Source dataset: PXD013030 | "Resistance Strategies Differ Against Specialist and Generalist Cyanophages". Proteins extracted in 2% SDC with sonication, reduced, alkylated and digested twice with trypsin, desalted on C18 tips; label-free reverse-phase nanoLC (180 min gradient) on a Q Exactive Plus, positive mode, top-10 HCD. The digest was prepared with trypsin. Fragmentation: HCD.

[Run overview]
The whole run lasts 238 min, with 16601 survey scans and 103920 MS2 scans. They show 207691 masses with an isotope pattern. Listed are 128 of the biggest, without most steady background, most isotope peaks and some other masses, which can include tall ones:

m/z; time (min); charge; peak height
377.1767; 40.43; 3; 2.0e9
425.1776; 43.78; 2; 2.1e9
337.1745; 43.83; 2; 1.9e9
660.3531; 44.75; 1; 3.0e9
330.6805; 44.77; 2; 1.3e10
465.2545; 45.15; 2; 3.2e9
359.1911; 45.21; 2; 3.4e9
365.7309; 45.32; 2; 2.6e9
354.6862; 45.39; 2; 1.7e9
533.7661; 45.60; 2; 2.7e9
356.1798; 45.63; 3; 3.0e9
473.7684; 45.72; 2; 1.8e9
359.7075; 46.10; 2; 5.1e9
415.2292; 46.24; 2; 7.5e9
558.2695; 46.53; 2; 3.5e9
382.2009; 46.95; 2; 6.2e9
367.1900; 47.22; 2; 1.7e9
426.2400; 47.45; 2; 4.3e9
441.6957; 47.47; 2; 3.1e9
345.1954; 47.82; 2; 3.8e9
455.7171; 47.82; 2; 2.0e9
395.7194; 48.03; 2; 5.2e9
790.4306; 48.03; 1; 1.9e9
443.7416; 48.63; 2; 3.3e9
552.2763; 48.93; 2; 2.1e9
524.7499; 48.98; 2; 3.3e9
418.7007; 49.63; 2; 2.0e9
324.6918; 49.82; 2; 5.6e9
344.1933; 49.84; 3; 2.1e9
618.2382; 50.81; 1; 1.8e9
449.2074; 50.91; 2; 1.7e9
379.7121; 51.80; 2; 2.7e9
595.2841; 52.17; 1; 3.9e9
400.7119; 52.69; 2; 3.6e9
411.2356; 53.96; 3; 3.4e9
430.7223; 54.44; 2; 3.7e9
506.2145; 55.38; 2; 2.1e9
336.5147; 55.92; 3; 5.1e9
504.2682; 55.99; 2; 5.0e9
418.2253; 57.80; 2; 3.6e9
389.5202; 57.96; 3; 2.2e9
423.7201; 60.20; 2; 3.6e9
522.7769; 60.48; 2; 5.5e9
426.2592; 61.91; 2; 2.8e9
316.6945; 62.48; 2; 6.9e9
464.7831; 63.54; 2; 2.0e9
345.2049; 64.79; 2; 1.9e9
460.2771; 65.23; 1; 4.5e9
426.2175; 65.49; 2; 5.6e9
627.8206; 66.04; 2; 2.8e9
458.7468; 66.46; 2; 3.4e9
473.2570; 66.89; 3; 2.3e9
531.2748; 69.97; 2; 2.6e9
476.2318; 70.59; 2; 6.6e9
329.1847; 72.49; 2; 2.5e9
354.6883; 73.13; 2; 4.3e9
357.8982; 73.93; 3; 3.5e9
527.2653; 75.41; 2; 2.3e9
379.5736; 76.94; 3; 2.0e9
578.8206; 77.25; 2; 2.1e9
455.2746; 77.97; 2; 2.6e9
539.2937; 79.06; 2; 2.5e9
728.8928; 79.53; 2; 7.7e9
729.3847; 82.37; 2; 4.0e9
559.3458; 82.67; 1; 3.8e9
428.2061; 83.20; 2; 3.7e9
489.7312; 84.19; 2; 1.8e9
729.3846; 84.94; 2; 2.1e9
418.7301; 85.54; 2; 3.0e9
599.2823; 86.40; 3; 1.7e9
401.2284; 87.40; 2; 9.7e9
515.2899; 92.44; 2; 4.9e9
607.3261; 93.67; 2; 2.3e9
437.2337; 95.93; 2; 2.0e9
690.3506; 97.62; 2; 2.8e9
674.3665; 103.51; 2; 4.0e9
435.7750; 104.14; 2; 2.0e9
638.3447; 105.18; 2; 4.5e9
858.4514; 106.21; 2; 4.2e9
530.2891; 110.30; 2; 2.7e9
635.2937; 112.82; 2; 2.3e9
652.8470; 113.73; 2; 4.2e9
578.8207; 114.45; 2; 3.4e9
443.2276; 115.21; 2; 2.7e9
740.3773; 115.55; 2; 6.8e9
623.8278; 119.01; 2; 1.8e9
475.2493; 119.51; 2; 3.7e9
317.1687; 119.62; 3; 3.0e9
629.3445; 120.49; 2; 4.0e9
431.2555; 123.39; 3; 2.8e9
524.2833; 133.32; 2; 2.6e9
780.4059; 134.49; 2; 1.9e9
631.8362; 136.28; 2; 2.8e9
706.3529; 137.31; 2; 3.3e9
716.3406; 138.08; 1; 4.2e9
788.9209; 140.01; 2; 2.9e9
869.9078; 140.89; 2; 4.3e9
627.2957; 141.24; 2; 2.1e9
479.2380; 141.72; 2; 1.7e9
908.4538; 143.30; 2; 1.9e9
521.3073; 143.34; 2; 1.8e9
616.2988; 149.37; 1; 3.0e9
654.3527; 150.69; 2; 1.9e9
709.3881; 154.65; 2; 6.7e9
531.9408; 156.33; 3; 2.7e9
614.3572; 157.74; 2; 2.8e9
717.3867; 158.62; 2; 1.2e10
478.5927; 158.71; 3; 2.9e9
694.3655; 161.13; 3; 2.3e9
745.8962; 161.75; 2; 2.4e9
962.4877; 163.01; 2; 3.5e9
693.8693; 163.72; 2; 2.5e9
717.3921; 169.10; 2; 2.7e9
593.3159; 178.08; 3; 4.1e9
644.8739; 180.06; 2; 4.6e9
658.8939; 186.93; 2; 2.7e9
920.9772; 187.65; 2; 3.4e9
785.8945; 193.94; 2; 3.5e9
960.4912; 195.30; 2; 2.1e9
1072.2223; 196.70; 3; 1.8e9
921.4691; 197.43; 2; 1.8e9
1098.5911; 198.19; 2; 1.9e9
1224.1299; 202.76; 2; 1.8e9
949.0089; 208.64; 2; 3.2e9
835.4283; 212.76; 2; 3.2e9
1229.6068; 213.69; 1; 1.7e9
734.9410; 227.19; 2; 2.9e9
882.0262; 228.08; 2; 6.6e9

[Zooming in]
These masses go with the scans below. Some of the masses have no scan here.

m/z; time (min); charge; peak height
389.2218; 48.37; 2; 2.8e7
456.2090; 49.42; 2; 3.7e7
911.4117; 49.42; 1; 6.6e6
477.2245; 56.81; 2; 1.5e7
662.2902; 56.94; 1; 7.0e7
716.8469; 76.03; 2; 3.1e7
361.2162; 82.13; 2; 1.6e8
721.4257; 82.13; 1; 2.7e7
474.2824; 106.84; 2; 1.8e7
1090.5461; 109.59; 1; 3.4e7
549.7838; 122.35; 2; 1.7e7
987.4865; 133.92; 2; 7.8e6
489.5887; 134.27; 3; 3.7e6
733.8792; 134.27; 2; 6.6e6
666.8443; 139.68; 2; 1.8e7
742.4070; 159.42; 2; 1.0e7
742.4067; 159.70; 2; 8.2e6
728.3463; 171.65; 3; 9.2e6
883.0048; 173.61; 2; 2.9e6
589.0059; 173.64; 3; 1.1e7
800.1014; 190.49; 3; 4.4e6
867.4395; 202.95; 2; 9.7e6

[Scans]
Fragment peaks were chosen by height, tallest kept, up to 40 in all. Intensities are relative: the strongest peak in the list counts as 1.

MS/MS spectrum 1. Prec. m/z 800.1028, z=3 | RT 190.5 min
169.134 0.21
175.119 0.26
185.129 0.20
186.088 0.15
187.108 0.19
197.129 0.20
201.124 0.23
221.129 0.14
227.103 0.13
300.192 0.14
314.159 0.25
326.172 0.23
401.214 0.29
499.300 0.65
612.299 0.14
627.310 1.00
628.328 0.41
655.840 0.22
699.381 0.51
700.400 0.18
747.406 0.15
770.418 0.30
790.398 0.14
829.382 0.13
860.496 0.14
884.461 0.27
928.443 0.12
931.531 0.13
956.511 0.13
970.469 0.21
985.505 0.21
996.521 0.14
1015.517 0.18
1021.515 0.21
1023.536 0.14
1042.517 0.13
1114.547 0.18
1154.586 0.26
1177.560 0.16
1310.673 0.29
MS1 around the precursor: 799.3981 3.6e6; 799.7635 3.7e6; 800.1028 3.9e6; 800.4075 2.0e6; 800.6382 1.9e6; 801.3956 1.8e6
Assignment: SVLAQQSFLLPVETNAAEPINR with an M+1 precursor
ID confidence: fairly confident, 90%
Peak identities:
175.119,y1
187.108,b2
300.192,b3
326.172,internal-PVE
499.300,y4
612.299,internal-PVETNA
655.840,y12^2
699.381,y6
770.418,y7
884.461,y8
985.505,y9
1114.547,y10
1310.673,y12

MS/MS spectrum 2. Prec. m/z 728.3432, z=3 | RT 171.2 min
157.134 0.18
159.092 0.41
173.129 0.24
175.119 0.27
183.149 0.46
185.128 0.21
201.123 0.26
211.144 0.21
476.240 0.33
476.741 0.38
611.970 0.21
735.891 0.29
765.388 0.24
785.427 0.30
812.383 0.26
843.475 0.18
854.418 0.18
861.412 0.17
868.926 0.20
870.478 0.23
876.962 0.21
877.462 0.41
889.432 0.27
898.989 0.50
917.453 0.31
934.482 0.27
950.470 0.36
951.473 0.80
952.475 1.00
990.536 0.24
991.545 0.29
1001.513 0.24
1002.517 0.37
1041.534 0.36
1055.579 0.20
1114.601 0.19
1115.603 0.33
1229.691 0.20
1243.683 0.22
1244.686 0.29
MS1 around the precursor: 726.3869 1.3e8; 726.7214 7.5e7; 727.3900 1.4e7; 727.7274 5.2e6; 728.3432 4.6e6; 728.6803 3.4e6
Assignment: none found

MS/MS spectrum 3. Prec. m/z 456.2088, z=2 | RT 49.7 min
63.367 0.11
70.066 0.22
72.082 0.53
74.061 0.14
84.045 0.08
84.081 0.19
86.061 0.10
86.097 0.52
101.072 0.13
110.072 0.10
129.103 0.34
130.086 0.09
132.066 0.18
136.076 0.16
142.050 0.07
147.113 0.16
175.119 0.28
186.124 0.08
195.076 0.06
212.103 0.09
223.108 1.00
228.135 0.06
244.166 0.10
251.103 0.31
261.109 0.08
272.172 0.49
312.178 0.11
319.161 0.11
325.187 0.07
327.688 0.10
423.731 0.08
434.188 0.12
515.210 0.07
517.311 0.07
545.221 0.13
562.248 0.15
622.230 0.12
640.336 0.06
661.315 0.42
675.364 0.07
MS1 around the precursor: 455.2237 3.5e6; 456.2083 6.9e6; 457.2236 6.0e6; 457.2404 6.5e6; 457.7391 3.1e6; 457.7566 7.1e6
Assignment: SYVQDGN[+0.9840]K
ID confidence: confident, 98%
Peak identities:
72.082,V immonium
84.045,Q-NH3 immonium
84.081,K-NH3 immonium
101.072,Q immonium
129.103,y1-H2O
130.086,y1-NH3
136.076,Y immonium
147.113,y1
223.108,a2
228.135,internal-VQ
251.103,b2
319.161,y3
434.188,y4
545.221,y5-NH3
562.248,y5
661.315,y6

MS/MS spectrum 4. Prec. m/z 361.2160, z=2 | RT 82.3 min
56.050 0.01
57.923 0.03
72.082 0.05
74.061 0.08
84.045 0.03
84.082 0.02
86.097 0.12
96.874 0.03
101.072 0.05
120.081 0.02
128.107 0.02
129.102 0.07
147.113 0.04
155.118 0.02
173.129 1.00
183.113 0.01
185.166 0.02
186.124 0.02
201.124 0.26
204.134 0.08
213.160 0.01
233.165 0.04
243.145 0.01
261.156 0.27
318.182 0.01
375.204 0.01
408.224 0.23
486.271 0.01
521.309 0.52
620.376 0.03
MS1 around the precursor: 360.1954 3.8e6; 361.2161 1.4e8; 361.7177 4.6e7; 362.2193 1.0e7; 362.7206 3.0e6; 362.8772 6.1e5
Assignment: TVIFGGK
ID confidence: confident, 99%
Peak identities:
72.082,V immonium
74.061,a1
84.082,K-NH3 immonium
86.097,L/I immonium
120.081,F immonium
129.102,y1-H2O
147.113,y1
173.129,a2
183.113,b2-H2O
185.166,internal-VI-CO
186.124,y2-H2O
201.124,b2
204.134,y2
213.160,internal-VI
243.145,y3-H2O
261.156,y3
318.182,internal-IFG
375.204,internal-IFGG
408.224,y4
521.309,y5
620.376,y6

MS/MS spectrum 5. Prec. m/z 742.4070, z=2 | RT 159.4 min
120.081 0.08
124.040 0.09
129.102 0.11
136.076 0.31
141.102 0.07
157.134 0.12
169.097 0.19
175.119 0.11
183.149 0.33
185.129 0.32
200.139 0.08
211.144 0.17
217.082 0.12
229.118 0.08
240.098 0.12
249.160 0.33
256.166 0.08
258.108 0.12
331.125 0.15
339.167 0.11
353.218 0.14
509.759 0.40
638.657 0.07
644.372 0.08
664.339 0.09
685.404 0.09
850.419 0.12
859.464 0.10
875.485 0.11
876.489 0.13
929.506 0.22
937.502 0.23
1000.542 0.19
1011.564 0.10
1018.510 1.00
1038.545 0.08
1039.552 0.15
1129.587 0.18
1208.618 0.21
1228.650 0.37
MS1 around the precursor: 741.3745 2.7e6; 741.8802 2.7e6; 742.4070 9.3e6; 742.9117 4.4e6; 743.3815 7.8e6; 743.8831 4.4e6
Assignment: IAAPIPAWYTQPR
ID confidence: confident, 99%
Peak identities:
136.076,Y immonium
141.102,internal-AP-CO
157.134,a2
169.097,internal-AP
175.119,y1
183.149,internal-PI-CO
185.129,b2
211.144,internal-PI
256.166,b3
353.218,b4
509.759,y8^2
664.339,y5
850.419,y6
1018.510,y8
1228.650,y10
Apparently also in the isolation window: EQVEAGDIADLVAR (2+, m/z 743.38): b2 258.108, y6 644.372, y9 929.506, y10 1000.542, y11 1129.587

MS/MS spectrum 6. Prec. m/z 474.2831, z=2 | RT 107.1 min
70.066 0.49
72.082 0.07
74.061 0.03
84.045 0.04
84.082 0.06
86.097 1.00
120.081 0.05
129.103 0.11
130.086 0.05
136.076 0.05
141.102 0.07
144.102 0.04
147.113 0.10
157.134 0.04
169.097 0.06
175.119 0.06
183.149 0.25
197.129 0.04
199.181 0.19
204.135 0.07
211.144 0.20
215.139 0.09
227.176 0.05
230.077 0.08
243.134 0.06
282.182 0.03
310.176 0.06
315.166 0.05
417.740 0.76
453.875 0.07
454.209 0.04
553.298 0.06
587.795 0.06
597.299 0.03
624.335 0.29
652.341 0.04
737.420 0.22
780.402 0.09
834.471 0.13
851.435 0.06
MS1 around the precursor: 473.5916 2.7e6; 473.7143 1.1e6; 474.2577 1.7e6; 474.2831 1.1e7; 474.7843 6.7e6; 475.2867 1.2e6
Assignment: IPLAGSVYK
ID confidence: confident, 99%
Peak identities:
70.066,P immonium
72.082,V immonium
84.082,K-NH3 immonium
86.097,L/I immonium
129.103,y1-H2O
130.086,y1-NH3
136.076,Y immonium
147.113,y1
183.149,a2
211.144,b2
282.182,internal-PLA
310.176,y2
315.166,internal-AGSV
417.740,y8^2
553.298,y5
624.335,y6
737.420,y7
834.471,y8

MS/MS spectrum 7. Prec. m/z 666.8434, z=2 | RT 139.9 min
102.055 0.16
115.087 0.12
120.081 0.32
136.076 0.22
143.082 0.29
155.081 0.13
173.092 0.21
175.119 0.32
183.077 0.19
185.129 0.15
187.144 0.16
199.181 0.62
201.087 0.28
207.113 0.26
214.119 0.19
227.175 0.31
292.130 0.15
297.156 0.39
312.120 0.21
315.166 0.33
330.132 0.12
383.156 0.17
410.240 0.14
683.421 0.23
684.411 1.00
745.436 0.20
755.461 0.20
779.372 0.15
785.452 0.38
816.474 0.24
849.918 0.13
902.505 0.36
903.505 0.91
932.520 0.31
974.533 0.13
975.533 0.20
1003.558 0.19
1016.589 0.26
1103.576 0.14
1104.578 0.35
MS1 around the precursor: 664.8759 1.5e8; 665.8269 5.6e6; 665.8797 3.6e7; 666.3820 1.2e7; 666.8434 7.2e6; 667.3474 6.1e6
Assignment: EAEAFTPELAVR
ID confidence: confident, 99%
Peak identities:
102.055,a1
120.081,F immonium
173.092,a2
175.119,y1
183.077,b2-H2O
201.087,b2
312.120,b3-H2O
330.132,b3
383.156,b4-H2O
785.452,y7
932.520,y8
1003.558,y9

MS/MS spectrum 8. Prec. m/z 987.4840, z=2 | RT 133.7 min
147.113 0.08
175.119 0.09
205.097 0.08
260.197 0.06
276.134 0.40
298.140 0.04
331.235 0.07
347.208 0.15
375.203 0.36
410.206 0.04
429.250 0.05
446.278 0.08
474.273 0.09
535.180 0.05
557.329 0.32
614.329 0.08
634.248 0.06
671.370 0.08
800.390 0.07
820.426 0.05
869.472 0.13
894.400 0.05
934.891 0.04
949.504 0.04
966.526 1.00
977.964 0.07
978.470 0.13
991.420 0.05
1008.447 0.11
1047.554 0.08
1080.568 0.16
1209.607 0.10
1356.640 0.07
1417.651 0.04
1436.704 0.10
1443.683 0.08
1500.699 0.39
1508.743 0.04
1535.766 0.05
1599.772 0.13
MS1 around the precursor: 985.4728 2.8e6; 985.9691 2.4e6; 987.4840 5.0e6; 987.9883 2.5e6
Assignment: GFAVVGSM[+15.9949]ENPPTNPEAIK
ID confidence: confident, 99%
Peak identities:
147.113,y1
205.097,b2
260.197,y2
276.134,b3
298.140,internal-PEA
331.235,y3
347.208,a4
375.203,b4
410.206,internal-NPPT
446.278,a5
474.273,b5
557.329,y5
671.370,y6
800.390,y15^2
869.472,y8
894.400,b9
949.504,y9-NH3
966.526,y9
991.420,b10-NH3
1008.447,b10
1080.568,y10
1209.607,y11
1356.640,y12
1417.651,b14
1436.704,y14-CH4SO
1443.683,y13
1500.699,y14
1535.766,y15-CH4SO
1599.772,y15

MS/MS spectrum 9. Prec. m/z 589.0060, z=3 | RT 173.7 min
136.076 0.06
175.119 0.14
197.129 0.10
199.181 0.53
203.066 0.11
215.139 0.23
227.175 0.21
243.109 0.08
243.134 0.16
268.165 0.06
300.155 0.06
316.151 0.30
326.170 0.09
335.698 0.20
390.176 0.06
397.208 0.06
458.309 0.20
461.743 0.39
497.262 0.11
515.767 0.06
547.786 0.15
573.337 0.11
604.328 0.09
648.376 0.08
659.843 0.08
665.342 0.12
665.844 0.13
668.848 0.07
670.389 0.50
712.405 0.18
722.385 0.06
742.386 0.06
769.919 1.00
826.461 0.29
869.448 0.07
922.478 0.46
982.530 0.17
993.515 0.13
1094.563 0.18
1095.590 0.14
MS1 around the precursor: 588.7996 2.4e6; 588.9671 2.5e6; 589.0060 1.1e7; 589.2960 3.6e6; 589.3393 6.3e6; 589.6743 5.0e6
Assignment: LLDQIRDQLPDAVLR
ID confidence: confident, 99%
Peak identities:
175.119,y1
199.181,a2
227.175,b2
326.170,internal-LPD
335.698,y6^2
397.208,internal-LPDA
458.309,y4
573.337,y5
648.376,y11^2
670.389,y6
712.405,y12^2
769.919,y13^2
826.461,y14^2
982.530,b8

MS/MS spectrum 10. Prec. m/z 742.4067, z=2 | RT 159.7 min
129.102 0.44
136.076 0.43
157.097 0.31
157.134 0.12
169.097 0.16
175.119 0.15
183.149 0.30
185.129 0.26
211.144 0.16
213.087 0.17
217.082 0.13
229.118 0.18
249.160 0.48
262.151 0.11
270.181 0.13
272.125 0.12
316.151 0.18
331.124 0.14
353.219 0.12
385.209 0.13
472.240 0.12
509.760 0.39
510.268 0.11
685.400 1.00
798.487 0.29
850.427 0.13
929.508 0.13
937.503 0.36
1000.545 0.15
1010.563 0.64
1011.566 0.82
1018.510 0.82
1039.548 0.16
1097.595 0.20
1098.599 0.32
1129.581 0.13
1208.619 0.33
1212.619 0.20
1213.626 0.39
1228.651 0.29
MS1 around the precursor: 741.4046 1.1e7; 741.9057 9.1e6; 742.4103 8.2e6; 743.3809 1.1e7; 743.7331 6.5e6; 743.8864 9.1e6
The same precursor as scan 5 and at about the same time. Recurring here: scan 5's b2, b4, y1, y6, y8, y8^2 and y10.
Assignment: IAAPIPAWYTQPR
ID confidence: confident, 99%
Peak identities:
136.076,Y immonium
157.134,a2
175.119,y1
185.129,b2
353.219,b4
509.760,y8^2
850.427,y6
1018.510,y8
1228.651,y10

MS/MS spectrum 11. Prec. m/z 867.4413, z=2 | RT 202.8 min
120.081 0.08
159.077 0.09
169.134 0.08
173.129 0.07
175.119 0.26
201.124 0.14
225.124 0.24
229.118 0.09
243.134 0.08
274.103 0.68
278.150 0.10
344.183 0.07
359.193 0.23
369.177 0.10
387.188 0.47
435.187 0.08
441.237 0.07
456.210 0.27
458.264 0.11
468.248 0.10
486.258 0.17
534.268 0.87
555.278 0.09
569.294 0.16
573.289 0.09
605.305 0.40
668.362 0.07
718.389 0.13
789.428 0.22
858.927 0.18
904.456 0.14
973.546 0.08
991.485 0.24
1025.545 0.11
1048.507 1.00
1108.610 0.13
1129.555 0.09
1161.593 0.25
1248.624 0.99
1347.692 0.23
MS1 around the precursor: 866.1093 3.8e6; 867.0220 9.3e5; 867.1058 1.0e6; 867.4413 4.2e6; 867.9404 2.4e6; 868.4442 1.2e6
Assignment: SADLVSLGSDALAPFDR
ID confidence: confident, 99%
Peak identities:
120.081,F immonium
159.077,b2
173.129,internal-SL-CO
175.119,y1
201.124,internal-SL
229.118,internal-DL
274.103,b3
359.193,a4
369.177,b4-H2O
387.188,b4
458.264,a5
468.248,b5-H2O
486.258,b5
534.268,y4
555.278,b6-H2O
573.289,b6
605.305,y5
668.362,b7-H2O
718.389,y6
789.428,y7
858.927,parent-NH3^2
904.456,y8
991.485,y9
1048.507,y10
1161.593,y11
1248.624,y12
1347.692,y13

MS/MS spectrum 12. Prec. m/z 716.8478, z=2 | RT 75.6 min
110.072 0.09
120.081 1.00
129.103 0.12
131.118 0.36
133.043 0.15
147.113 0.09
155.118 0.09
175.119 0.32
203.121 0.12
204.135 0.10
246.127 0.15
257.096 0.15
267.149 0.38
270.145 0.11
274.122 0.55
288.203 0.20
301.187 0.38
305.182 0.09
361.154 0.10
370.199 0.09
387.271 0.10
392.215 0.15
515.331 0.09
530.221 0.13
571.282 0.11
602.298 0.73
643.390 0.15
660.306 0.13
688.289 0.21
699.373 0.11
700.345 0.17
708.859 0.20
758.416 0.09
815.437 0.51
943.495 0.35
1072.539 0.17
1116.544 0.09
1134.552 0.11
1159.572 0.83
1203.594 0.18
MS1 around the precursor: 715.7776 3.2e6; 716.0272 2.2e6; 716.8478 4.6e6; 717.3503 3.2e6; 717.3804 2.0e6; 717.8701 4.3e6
Assignment: LC[+57.0215]SEQGDQQVLR
ID confidence: confident, 99%
Peak identities:
133.043,C(cam) immonium
175.119,y1
246.127,a2
274.122,b2
288.203,y2
361.154,b3
387.271,y3
515.331,y4
571.282,y10-H2O^2
643.390,y5
660.306,y11^2
758.416,y6
815.437,y7
943.495,y8
1072.539,y9
1159.572,y10

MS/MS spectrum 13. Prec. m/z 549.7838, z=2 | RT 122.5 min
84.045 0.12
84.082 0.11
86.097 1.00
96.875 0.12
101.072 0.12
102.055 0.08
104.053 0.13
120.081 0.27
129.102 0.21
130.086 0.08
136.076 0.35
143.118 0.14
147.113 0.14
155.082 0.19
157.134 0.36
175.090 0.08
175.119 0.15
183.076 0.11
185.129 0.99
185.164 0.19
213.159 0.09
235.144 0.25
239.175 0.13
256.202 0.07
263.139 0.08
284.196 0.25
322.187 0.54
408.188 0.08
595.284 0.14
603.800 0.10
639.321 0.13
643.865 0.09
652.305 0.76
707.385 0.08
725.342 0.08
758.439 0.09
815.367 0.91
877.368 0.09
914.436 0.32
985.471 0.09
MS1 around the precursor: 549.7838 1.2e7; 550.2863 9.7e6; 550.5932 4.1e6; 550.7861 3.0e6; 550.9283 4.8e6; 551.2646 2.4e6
Assignment: LAVYGGTDFR
ID confidence: confident, 99%
Peak identities:
86.097,L/I immonium
120.081,F immonium
136.076,Y immonium
157.134,a2
175.119,y1
185.129,b2
235.144,internal-VY-CO
256.202,a3
263.139,internal-VY
284.196,b3
322.187,y2
408.188,y7^2
595.284,y5
652.305,y6
815.367,y7
914.436,y8
985.471,y9

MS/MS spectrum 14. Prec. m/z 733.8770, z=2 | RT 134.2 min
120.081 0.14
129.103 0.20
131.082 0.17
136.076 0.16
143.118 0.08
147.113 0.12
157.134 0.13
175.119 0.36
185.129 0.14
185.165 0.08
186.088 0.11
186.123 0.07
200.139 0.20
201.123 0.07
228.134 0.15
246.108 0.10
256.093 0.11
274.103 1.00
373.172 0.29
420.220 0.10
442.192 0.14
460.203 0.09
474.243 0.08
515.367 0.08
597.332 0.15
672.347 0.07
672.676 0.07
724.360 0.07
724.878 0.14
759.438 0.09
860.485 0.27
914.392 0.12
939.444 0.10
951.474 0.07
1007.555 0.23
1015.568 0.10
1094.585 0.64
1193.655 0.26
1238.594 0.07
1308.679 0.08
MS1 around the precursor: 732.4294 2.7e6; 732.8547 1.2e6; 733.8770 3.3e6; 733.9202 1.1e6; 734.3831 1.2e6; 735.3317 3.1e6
Assignment: [+57.0215]-TDVSFTEDVLKR
ID confidence: fairly confident, 85%
Peak identities:
120.081,F immonium
131.082,a1
175.119,y1
246.108,a2
256.093,b2-H2O
274.103,b2
373.172,b3
442.192,b4-H2O
460.203,b4
515.367,y4
597.332,y10^2
724.878,parent-H2O^2
759.438,y6
860.485,y7
1007.555,y8
1094.585,y9
1193.655,y10
1308.679,y11

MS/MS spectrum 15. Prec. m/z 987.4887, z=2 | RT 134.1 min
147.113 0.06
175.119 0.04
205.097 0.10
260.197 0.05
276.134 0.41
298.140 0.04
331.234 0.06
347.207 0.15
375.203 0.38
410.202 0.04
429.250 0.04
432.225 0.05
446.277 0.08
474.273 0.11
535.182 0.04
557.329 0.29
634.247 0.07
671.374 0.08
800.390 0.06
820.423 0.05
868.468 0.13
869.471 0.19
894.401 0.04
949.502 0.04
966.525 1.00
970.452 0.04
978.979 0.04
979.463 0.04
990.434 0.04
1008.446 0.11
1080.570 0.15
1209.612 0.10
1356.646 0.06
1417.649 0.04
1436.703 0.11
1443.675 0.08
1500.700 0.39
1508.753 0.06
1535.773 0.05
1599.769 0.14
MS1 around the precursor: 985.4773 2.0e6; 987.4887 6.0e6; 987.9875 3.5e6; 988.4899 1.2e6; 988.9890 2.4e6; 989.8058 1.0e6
Same precursor as scan 8 and at about the same time. The peaks in common include scan 8's y9, y10, y11, y12, y13, y14, y15 and y15^2.
Assignment: GFAVVGSM[+15.9949]ENPPTNPEAIK
ID confidence: confident, 99%
Peak identities:
147.113,y1
205.097,b2
260.197,y2
276.134,b3
298.140,internal-PEA
331.234,y3
347.207,a4
375.203,b4
410.202,internal-NPPT
446.277,a5
474.273,b5
557.329,y5
671.374,y6
800.390,y15^2
869.471,y8
894.401,b9
949.502,y9-NH3
966.525,y9
978.979,parent-NH3^2
990.434,b10-H2O
1008.446,b10
1080.570,y10
1209.612,y11
1356.646,y12
1417.649,b14
1436.703,y14-CH4SO
1443.675,y13
1500.700,y14
1535.773,y15-CH4SO
1599.769,y15

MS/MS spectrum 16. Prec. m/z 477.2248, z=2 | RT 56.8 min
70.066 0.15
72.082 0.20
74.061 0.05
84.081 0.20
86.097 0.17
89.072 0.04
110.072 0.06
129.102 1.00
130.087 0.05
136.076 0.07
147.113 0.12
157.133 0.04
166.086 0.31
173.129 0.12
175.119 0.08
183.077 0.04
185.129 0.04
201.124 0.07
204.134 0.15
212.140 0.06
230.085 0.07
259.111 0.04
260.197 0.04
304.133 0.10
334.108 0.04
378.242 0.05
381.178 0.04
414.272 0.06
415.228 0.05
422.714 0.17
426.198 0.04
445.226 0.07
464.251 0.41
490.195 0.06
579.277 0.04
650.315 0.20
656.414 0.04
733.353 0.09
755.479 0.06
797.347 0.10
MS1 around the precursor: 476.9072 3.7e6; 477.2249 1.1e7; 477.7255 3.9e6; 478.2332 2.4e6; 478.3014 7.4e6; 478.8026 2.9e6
Assignment: [+57.0215]-VM[+15.9949]ADPYGK
ID confidence: fairly confident, 85%
Peak identities:
70.066,P immonium
72.082,V immonium
84.081,K-NH3 immonium
129.102,a1
130.087,y1-NH3
136.076,Y immonium
147.113,y1
204.134,y2
304.133,b2
334.108,internal-M[+15.9949]AD
426.198,b4-CH4SO
445.226,parent-CH4SO^2
464.251,y4
490.195,b4
579.277,y5
650.315,y6
733.353,y7-CH4SO
797.347,y7

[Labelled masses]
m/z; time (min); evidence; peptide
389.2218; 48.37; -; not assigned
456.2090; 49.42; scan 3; SYVQDGN[+0.9840]K
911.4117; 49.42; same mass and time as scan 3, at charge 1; SYVQDGN[+0.9840]K
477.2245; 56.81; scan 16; [+57.0215]-VM[+15.9949]ADPYGK
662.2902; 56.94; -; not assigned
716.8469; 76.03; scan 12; LC[+57.0215]SEQGDQQVLR
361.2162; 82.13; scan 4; TVIFGGK
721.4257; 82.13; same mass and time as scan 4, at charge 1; TVIFGGK
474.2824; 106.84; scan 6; IPLAGSVYK
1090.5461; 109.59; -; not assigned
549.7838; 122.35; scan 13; LAVYGGTDFR
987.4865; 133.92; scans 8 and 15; GFAVVGSM[+15.9949]ENPPTNPEAIK
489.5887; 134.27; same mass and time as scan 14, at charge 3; [+57.0215]-TDVSFTEDVLKR
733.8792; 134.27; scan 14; [+57.0215]-TDVSFTEDVLKR
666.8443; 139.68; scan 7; EAEAFTPELAVR
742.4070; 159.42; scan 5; IAAPIPAWYTQPR
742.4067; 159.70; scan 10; IAAPIPAWYTQPR
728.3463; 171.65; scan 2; not assigned
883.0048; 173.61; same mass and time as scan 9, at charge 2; LLDQIRDQLPDAVLR
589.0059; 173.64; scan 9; LLDQIRDQLPDAVLR
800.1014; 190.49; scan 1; SVLAQQSFLLPVETNAAEPINR with an M+1 precursor
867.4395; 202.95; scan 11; SADLVSLGSDALAPFDR